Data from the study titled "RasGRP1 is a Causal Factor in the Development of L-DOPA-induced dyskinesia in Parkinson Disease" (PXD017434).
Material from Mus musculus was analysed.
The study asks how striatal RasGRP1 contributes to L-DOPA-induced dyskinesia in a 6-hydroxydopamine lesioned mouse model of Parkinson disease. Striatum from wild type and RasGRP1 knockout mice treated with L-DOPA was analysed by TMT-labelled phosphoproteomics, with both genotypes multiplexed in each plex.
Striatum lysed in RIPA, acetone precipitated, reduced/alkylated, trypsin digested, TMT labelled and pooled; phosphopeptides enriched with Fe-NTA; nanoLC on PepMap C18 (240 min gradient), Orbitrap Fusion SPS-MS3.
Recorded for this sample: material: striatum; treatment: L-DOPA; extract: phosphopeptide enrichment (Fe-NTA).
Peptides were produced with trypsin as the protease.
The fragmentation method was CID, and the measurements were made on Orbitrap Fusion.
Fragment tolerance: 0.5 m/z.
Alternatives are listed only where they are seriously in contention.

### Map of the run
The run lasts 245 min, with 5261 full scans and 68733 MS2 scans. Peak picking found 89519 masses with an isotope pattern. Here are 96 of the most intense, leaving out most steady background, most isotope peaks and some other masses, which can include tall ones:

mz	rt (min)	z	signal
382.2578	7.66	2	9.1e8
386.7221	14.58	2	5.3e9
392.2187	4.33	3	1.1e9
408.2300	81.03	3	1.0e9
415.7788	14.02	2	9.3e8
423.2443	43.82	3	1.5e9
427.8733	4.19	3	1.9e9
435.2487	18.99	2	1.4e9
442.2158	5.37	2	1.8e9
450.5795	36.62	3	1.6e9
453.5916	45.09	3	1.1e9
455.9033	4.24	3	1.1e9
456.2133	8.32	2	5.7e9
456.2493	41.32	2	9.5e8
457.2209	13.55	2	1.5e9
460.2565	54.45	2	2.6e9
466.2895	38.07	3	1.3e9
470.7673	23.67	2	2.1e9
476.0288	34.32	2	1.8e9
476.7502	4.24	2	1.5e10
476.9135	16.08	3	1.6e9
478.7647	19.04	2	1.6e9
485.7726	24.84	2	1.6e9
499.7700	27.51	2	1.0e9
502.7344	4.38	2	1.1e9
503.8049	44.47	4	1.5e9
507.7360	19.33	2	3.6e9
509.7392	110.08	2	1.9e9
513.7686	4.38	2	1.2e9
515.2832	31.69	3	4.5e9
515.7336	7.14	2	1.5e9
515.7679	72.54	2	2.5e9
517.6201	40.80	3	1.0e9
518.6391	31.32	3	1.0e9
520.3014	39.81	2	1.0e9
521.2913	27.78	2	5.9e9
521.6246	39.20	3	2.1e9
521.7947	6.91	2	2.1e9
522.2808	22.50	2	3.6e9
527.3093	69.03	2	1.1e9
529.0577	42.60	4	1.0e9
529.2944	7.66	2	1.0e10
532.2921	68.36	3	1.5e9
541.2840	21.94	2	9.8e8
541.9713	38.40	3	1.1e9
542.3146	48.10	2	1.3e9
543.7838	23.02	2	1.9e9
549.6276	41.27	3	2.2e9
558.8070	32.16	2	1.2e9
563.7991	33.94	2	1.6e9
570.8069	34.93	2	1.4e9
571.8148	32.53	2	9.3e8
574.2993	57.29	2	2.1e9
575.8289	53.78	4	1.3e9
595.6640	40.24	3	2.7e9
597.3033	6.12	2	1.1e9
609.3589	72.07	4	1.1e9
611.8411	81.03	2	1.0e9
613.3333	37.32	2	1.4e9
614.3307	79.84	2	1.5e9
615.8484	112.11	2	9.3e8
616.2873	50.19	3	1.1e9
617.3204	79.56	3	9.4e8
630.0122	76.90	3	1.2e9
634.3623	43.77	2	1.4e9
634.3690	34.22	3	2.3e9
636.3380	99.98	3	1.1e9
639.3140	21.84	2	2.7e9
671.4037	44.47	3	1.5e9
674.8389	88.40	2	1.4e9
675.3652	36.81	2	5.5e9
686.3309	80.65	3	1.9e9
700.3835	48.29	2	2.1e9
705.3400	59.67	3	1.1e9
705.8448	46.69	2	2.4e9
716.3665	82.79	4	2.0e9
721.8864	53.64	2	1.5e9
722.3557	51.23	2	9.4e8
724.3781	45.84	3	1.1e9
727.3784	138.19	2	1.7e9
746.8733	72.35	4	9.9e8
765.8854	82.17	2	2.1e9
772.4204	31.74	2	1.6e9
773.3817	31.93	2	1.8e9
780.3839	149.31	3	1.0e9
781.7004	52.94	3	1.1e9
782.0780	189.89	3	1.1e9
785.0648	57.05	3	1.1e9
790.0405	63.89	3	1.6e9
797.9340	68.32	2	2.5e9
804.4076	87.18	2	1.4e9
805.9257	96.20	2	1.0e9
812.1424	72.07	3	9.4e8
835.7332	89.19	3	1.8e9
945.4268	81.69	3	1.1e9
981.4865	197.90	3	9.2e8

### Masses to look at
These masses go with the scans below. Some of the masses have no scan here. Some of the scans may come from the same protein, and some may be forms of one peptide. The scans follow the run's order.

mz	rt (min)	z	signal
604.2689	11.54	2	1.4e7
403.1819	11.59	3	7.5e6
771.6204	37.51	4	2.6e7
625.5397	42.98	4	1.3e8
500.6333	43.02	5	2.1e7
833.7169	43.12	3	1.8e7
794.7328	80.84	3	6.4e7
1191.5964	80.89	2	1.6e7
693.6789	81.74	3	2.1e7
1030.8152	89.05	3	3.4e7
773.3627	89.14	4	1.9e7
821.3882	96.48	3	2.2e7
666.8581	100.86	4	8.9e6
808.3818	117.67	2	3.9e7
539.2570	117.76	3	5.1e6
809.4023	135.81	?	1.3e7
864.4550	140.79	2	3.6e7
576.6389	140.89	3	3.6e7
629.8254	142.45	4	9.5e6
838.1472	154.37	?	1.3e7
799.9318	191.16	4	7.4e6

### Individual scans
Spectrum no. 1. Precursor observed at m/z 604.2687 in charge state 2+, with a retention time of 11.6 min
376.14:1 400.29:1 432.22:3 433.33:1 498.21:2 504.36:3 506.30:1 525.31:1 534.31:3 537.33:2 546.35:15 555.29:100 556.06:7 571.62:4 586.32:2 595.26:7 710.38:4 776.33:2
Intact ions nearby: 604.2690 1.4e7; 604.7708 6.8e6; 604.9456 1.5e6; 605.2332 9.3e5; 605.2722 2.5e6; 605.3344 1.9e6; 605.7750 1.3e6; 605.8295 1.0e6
Fragment ions: 498.21 [y3 +RS[Phospho]R], 776.33 [y5 +YD], 432.22 [b2 +[TMT6plex]-SD], 710.38 [b4 +YD], 400.29 [y3-H3PO4], 555.29 [prec-H3PO4++], 433.33 [b2 13C]
First choice: [TMT6plex]-SDYDRS[Phospho]R
Match confidence: 99%
Protein: Serrate RNA effector molecule homolog (Srrt, Q99MR6)

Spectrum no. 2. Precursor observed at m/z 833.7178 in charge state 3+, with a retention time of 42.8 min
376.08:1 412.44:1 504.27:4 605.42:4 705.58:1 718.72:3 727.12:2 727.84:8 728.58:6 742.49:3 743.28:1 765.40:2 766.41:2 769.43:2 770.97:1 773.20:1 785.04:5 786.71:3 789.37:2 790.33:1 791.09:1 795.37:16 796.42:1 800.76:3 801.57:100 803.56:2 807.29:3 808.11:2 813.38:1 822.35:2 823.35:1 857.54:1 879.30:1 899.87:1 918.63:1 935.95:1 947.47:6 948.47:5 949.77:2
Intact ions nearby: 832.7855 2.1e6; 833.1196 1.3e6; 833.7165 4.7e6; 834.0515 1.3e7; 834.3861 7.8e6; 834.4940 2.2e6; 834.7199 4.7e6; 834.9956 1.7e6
Fragment ions: 504.27 [y3 +GAK[TMT6plex]], 605.42 [y4 +T], 742.49 [y5 +H], 727.84 [y11++], 769.43 [y12-H3PO4++], 947.47 [b6-H3PO4], 948.47 [b6-H3PO4 13C]
First choice: [TMT6plex]-C[Carbamidomethyl]HAEHT[Phospho]PEEEIDHTGAK[TMT6plex]
Match confidence: 99%
Protein: Heat shock 70 kDa protein 4L (Hspa4l, P48722)

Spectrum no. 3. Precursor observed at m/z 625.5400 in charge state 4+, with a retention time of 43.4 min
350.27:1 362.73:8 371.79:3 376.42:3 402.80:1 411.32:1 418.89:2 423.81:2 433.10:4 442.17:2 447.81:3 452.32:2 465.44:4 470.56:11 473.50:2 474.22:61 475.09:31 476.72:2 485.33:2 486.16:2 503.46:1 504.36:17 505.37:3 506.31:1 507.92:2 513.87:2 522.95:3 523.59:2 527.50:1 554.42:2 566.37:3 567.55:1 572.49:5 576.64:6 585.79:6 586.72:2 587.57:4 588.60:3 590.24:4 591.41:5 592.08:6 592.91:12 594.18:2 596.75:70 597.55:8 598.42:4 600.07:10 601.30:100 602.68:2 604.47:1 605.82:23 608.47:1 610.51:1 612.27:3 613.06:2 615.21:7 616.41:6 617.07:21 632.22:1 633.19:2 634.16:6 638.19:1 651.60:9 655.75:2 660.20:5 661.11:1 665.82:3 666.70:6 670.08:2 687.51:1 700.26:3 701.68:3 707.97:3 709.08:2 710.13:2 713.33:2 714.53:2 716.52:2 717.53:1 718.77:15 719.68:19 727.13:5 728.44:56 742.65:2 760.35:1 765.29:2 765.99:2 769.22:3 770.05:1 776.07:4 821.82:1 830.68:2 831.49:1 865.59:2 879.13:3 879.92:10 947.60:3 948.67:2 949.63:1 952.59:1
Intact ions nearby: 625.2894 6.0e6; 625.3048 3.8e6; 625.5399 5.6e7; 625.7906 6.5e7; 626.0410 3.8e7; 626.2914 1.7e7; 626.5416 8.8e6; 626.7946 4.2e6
Fragment ions: 376.42 [y1 +K[TMT6plex]], 504.36 [y3 +GA], 605.82 [y9-H2O++], 718.77 [y11-H2O++], 474.22 [b6-H3PO4++], 651.60 [b9-H3PO4++], 601.30 [prec-H3PO4++++], 505.37 [y3 13C]
First choice: [TMT6plex]-C[Carbamidomethyl]HAEHT[Phospho]PEEEIDHTGAK[TMT6plex]
Match confidence: 98%
Protein: Heat shock 70 kDa protein 4L (Hspa4l, P48722)

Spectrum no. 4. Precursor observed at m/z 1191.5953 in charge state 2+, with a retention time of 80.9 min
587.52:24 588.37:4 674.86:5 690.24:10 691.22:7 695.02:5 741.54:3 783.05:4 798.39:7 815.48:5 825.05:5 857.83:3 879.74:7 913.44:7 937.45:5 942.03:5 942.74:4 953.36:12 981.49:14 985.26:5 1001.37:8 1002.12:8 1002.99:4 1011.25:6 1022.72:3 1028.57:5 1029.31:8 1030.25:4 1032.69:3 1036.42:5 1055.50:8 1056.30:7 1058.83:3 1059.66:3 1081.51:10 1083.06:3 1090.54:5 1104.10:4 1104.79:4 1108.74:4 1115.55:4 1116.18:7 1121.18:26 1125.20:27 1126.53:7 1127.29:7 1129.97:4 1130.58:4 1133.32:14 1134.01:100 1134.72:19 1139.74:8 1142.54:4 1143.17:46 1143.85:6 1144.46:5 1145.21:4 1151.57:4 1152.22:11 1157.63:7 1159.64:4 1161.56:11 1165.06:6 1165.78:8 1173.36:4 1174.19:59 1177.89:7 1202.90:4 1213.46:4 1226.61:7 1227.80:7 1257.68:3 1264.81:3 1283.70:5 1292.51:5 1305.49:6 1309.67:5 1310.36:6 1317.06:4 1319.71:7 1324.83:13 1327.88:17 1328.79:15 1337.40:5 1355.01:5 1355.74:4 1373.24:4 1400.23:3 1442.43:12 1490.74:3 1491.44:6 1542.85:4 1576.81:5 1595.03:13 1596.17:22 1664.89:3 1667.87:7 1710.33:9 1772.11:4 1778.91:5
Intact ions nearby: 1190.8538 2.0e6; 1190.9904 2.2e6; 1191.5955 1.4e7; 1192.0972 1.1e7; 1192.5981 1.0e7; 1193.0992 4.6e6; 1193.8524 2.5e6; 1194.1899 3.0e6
Fragment ions: 690.24 [y7], 1055.50 [y10 +PTS[Phospho]], 587.52 [b1 +[TMT6plex]-K[TMT6plex]], 1327.88 [b9], 1159.64 [y12-H3PO4], 1108.74 [b7-NH3], 1595.03 [b12-H3PO4], 588.37 [b1 13C], 1056.30 [y10 13C], 1328.79 [b9 13C]
First choice: [TMT6plex]-K[TMT6plex]PASVSPTTPTS[Phospho]PTEGEAS
Match confidence: 85%
Also possible: [TMT6plex]-K[TMT6plex]PASVSPTTPT[Phospho]SPTEGEAS (15%)
The peaks do not settle the modification site.
Protein: Cytoplasmic dynein 1 light intermediate chain 1 (Dync1li1, Q8R1Q8)

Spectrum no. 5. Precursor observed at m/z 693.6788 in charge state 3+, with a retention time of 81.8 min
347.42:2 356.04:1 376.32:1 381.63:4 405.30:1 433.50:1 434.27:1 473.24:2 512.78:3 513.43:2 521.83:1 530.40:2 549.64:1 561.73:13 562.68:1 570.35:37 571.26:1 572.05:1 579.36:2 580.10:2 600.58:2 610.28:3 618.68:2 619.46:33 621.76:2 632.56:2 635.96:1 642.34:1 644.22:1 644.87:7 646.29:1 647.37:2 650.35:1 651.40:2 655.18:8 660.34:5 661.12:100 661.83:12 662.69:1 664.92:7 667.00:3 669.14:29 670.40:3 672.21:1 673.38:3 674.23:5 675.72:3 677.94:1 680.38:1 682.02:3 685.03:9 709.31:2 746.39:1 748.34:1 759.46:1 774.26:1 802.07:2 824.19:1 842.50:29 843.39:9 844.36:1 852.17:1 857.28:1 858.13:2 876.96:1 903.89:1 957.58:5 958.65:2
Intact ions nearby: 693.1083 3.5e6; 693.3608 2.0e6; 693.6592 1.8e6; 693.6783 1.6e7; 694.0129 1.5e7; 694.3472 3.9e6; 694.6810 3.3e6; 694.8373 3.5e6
Fragment ions: 842.50 [y7], 957.58 [y8 +D], 561.73 [b7++], 619.46 [b8++ +D], 644.87 [y11-H3PO4++], 685.03 [y11-H2O++], 381.63 [b5-H3PO4++], 512.78 [b7-H3PO4++], 570.35 [b8-H3PO4++], 661.12 [prec-H3PO4+++], 843.39 [y7 13C], 958.65 [y8 13C]
First choice: [TMT6plex]-LHGRS[Phospho]FDDPIVQTER
Match confidence: 90%
Protein: Heat shock 70 kDa protein 4L (Hspa4l, P48722)

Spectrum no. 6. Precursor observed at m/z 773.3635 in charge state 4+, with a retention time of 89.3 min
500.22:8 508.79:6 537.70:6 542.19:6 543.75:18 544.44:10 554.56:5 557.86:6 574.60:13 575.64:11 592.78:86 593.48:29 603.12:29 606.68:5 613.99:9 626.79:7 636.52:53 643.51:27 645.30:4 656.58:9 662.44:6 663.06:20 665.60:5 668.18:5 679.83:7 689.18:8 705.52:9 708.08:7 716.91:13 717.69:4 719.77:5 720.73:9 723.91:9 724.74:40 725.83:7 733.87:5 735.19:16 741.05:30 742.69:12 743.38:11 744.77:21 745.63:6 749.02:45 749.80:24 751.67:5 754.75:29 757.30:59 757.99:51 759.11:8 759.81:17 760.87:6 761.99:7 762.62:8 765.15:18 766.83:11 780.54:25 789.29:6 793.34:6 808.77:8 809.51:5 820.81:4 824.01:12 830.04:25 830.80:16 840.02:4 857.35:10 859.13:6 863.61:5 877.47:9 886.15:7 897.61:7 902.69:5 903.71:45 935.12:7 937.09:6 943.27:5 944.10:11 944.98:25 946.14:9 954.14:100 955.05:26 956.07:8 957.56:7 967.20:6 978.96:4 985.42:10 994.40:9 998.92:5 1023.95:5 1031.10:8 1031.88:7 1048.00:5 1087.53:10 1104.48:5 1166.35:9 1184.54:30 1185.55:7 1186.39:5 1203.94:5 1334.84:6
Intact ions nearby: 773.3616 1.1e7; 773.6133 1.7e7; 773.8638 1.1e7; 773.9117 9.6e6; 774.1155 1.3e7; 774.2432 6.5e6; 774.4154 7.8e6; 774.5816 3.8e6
Fragment ions: 741.05 [y6], 943.27 [y8 +SD], 1087.53 [y10 +GS], 1184.54 [y11 +P], 592.78 [y11++], 716.91 [y13++ +FT], 824.01 [y15++ +DV], 780.54 [b11++], 830.04 [b12++ +V], 903.71 [b13++ +F], 954.14 [b14++ +T], 1031.10 [b16++ +PG], 643.51 [y12++ or y6-H3PO4], 749.02 [prec-H3PO4++++], 1185.55 [y11 13C]
First choice: [TMT6plex]-SK[TMT6plex]EPSSPGTDDVFTPGSSDS[Phospho]PSSQR
Match confidence: 85%
Also possible: [TMT6plex]-SK[TMT6plex]EPSSPGTDDVFTPGSSDSPS[Phospho]SQR (5%)
The peaks do not settle the modification site.
Protein: Sodium/hydrogen exchanger 1 (Slc9a1, Q61165)

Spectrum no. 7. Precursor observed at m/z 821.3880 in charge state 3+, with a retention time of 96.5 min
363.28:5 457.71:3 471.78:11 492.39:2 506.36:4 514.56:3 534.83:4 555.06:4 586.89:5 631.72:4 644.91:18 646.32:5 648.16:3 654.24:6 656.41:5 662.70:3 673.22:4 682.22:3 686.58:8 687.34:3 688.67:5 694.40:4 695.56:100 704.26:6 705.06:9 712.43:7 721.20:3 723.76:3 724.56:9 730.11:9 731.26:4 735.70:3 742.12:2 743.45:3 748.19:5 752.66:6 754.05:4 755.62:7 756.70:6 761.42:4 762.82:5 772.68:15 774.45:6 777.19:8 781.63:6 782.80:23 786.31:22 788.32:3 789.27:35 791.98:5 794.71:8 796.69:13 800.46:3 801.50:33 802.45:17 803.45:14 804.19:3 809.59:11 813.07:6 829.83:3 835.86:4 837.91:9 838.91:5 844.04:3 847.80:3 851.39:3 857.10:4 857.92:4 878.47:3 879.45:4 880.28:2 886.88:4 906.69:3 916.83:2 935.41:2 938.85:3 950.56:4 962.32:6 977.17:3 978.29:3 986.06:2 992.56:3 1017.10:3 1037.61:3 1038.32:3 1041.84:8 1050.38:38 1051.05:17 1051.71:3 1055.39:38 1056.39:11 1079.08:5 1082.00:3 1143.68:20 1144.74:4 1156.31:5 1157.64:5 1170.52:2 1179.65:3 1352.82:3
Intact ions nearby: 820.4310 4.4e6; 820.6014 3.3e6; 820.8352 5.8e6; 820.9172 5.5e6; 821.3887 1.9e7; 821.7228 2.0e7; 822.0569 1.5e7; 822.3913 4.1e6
Fragment ions: 363.28 [y4], 1055.39 [y10], 755.62 [b3 +[TMT6plex]-K[TMT6plex]PA], 471.78 [b5++ +SV], 1050.38 [b15++], 1143.68 [b17++ +GE], 695.56 [b9-H2O++], 837.91 [b12-H3PO4++], 1056.39 [y10 13C]
First choice: [TMT6plex]-K[TMT6plex]PASVS[Phospho]PTTPTS[Phospho]PTEGEAS
Match confidence: 50%
Also possible: [TMT6plex]-K[TMT6plex]PASVS[Phospho]PTT[Phospho]PTSPTEGEAS (10%); [TMT6plex]-K[TMT6plex]PASVS[Phospho]PT[Phospho]TPTSPTEGEAS (10%); [TMT6plex]-K[TMT6plex]PASVSPTT[Phospho]PTS[Phospho]PTEGEAS (5%)
The peaks do not settle the modification site.
Protein: Cytoplasmic dynein 1 light intermediate chain 1 (Dync1li1, Q8R1Q8), if the peptide is right

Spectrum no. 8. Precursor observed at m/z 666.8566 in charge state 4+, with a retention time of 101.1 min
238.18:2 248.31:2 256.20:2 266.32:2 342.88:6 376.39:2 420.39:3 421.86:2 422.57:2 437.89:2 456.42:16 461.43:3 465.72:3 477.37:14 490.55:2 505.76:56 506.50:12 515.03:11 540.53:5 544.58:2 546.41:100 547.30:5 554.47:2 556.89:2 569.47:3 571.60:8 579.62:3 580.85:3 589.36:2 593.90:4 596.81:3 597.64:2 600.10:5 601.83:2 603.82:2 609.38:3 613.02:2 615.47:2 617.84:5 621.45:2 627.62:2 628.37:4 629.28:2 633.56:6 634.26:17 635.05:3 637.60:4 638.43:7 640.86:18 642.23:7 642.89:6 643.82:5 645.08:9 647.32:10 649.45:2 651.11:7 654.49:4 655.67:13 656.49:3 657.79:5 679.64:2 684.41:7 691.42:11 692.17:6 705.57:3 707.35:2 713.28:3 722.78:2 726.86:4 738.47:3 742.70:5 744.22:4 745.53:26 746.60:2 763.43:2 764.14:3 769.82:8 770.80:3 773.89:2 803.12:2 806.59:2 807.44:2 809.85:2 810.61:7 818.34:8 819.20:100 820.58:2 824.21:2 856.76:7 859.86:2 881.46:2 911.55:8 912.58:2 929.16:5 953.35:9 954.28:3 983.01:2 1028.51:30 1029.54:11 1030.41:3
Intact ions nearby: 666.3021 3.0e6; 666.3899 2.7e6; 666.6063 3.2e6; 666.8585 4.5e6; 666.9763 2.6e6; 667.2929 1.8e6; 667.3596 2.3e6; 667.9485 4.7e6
Fragment ions: 376.39 [y1 +K[TMT6plex]], 505.76 [y2 +E], 477.37 [y6++], 819.20 [y11++], 546.41 [y11+++], 640.86 [y14+++ +PSV], 745.53 [b5], 1028.51 [b8 +PSV], 515.03 [b8++], 746.60 [b5 13C], 1029.54 [b8 13C]
First choice: [TMT6plex]-SLDAEPSVPSAAK[TMT6plex]PSS[Phospho]PEK[TMT6plex]
Match confidence: 75%
Also possible: [TMT6plex]-SLDAEPSVPSAAK[TMT6plex]PS[Phospho]SPEK[TMT6plex] (25%)
The peaks do not settle the modification site.
Protein: Pogo transposable element with ZNF domain (Pogz, Q8BZH4)

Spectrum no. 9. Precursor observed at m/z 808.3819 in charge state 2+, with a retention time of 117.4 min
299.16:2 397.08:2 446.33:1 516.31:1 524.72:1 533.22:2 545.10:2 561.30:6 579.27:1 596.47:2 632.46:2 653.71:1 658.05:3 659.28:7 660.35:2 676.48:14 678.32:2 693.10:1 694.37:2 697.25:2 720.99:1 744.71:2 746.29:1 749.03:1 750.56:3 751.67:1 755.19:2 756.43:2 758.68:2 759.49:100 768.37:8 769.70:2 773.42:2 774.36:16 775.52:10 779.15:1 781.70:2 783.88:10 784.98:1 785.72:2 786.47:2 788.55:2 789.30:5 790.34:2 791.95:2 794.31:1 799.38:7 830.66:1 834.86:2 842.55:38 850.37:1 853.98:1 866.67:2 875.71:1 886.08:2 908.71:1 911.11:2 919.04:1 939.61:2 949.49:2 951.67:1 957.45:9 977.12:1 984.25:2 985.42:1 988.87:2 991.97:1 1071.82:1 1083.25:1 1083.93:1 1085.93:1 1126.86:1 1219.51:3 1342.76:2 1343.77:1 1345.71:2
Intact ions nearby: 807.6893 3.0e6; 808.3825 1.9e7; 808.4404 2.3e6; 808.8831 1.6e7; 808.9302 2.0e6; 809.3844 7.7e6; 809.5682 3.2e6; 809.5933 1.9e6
Fragment ions: 842.55 [y7], 957.45 [y8 +D], 1219.51 [y10 +FD], 659.28 [b3 +[TMT6plex]-S[Phospho]FD], 774.36 [b4 +D], 939.61 [y8-H2O], 446.33 [b2-H3PO4], 561.30 [b3-H3PO4], 676.48 [b4-H3PO4], 773.42 [b5-H3PO4], 759.49 [prec-H3PO4++], 799.38 [prec-H2O++], 660.35 [b3 13C], 775.52 [b4 13C]
First choice: [TMT6plex]-S[Phospho]FDDPIVQTER
Match confidence: 99%
Protein: Heat shock 70 kDa protein 4L (Hspa4l, P48722)

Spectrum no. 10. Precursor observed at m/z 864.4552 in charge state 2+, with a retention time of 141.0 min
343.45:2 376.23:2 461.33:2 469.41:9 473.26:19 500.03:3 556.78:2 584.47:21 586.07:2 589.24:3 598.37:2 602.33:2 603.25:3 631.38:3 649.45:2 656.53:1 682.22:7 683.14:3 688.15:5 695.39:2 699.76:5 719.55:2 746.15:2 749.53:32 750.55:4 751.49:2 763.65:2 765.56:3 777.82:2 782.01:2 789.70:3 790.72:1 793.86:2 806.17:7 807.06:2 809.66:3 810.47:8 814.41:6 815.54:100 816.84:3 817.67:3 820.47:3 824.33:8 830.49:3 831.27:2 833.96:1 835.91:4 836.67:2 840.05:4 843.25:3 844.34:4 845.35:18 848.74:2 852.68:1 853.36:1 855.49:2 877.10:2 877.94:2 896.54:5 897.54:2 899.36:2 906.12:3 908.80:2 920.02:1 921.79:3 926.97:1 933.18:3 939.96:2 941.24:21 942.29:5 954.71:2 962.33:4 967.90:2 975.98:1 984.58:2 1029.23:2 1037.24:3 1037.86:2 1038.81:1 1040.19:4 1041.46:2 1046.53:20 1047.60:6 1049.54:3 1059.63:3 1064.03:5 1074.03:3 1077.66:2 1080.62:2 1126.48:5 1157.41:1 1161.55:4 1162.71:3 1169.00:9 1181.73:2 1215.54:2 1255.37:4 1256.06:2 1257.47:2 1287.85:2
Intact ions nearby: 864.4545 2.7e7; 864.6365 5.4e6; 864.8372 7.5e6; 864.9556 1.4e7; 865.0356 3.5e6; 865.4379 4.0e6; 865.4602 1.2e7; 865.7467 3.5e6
Fragment ions: 473.26 [y2 +PK[TMT6plex]], 1046.53 [y7], 1161.55 [y8 +D], 682.22 [b4], 1126.48 [b8], 469.41 [b3-H3PO4], 815.54 [prec-H3PO4++], 683.14 [b4 13C], 1047.60 [y7 13C], 1162.71 [y8 13C]
First choice: [TMT6plex]-IGS[Phospho]DPLAYEPK[TMT6plex]
Match confidence: 98%
Protein: Sodium/hydrogen exchanger 1 (Slc9a1, Q61165)

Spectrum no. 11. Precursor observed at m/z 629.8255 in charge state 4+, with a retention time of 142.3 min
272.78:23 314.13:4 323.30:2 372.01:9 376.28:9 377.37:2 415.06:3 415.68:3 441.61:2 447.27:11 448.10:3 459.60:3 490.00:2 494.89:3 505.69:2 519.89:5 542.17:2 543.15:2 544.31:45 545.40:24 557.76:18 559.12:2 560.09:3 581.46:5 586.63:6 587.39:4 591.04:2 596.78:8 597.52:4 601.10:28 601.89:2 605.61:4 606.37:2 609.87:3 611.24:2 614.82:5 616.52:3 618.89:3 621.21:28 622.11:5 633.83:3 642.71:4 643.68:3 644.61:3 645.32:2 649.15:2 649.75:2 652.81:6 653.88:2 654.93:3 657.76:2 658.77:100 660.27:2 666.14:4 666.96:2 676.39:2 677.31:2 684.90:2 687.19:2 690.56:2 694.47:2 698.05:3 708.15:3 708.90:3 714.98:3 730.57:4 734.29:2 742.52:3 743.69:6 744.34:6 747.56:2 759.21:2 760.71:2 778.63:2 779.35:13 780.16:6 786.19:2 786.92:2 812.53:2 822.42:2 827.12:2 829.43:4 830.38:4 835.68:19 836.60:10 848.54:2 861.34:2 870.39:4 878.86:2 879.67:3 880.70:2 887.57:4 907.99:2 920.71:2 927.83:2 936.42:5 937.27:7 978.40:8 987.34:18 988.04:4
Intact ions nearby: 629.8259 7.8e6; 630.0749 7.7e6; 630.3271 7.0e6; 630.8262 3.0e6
Fragment ions: no ion series assigned
First choice: unidentified

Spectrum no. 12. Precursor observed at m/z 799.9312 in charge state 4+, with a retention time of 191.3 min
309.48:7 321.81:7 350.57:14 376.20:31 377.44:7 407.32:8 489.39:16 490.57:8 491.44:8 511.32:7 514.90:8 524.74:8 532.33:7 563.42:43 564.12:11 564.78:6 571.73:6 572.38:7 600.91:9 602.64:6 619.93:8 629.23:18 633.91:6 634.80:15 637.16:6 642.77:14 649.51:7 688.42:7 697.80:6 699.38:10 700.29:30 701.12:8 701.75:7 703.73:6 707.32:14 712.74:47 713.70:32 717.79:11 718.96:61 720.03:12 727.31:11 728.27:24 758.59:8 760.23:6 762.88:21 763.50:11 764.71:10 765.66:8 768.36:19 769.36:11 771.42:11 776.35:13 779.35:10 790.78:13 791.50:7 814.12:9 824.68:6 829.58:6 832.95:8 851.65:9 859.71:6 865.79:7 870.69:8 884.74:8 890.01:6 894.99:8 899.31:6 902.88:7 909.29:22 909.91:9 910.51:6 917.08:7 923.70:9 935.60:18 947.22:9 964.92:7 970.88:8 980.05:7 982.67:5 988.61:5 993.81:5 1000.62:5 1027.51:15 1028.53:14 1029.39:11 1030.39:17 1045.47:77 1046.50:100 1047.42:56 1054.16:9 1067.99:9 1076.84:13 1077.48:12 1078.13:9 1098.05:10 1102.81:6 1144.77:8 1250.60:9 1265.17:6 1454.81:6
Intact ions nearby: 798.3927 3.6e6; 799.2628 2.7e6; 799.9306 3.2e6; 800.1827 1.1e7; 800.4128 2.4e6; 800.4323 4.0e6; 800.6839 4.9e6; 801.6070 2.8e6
Fragment ions: 376.20 [y1 +K[TMT6plex]], 489.39 [y2 +L], 699.38 [y4 +PI], 407.32 [y5++ +N], 514.90 [y7++ +SQ], 563.42 [y8++ +P], 619.93 [y9++ +L], 762.88 [y12++ +PTS], 909.29 [y15++ +PPV], 1076.84 [y18++ +PGT[Phospho]], 572.38 [b3 +[TMT6plex]-TQL], 829.58 [b5 +WA], 1045.47 [b7 +SE], 980.05 [b16++], 851.65 [y14-H2O++], 970.88 [b16-H2O++]
First choice: [TMT6plex]-TQLWASEPGT[Phospho]PPVPTSLPSQNPILK[TMT6plex]
Match confidence: 85%
Also possible: [TMT6plex]-TQLWASEPGTPPVPTS[Phospho]LPSQNPILK[TMT6plex] (5%)
The peaks do not settle the modification site.
Protein: Serrate RNA effector molecule homolog (Srrt, Q99MR6)

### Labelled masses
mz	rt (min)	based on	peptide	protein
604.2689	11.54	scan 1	[TMT6plex]-SDYDRS[Phospho]R	Srrt
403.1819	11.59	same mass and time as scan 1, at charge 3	[TMT6plex]-SDYDRS[Phospho]R	Srrt
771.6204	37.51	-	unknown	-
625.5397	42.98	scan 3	[TMT6plex]-C[Carbamidomethyl]HAEHT[Phospho]PEEEIDHTGAK[TMT6plex]	Hspa4l
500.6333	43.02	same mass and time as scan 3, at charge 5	[TMT6plex]-C[Carbamidomethyl]HAEHT[Phospho]PEEEIDHTGAK[TMT6plex]	Hspa4l
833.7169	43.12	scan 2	[TMT6plex]-C[Carbamidomethyl]HAEHT[Phospho]PEEEIDHTGAK[TMT6plex]	Hspa4l
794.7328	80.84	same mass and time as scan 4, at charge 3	[TMT6plex]-K[TMT6plex]PASVSPTTPTS[Phospho]PTEGEAS (site uncertain)	Dync1li1
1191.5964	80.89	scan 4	[TMT6plex]-K[TMT6plex]PASVSPTTPTS[Phospho]PTEGEAS (site uncertain)	Dync1li1
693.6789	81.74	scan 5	[TMT6plex]-LHGRS[Phospho]FDDPIVQTER	Hspa4l
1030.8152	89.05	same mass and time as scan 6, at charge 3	[TMT6plex]-SK[TMT6plex]EPSSPGTDDVFTPGSSDS[Phospho]PSSQR (site uncertain)	Slc9a1
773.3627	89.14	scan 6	[TMT6plex]-SK[TMT6plex]EPSSPGTDDVFTPGSSDS[Phospho]PSSQR (site uncertain)	Slc9a1
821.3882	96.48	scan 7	[TMT6plex]-K[TMT6plex]PASVS[Phospho]PTTPTS[Phospho]PTEGEAS (only a guess)	Dync1li1, if the peptide is right
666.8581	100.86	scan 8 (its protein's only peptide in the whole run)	[TMT6plex]-SLDAEPSVPSAAK[TMT6plex]PSS[Phospho]PEK[TMT6plex] (site uncertain)	Pogz (rests on one peptide)
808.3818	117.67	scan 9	[TMT6plex]-S[Phospho]FDDPIVQTER	Hspa4l
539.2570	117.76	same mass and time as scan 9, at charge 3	[TMT6plex]-S[Phospho]FDDPIVQTER	Hspa4l
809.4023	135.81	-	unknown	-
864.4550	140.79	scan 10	[TMT6plex]-IGS[Phospho]DPLAYEPK[TMT6plex]	Slc9a1
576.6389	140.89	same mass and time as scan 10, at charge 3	[TMT6plex]-IGS[Phospho]DPLAYEPK[TMT6plex]	Slc9a1
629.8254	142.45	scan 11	unknown	-
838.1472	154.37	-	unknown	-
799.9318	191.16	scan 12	[TMT6plex]-TQLWASEPGT[Phospho]PPVPTSLPSQNPILK[TMT6plex] (site uncertain)	Srrt

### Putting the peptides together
- Scans 1 and 12: 2 peptides of Serrate RNA effector molecule homolog (Srrt, Q99MR6). These scans cover residues 21-27 and 534-558 of its 875 residues.
- Scans 2, 3, 5 and 9: 3 peptides of Heat shock 70 kDa protein 4L (Hspa4l, P48722). These scans cover residues 70-84 and 540-556 of its 838 residues.
- Scans 6 and 10: 2 peptides of Sodium/hydrogen exchanger 1 (Slc9a1, Q61165). These scans cover residues 705-715 and 771-795 of its 820 residues.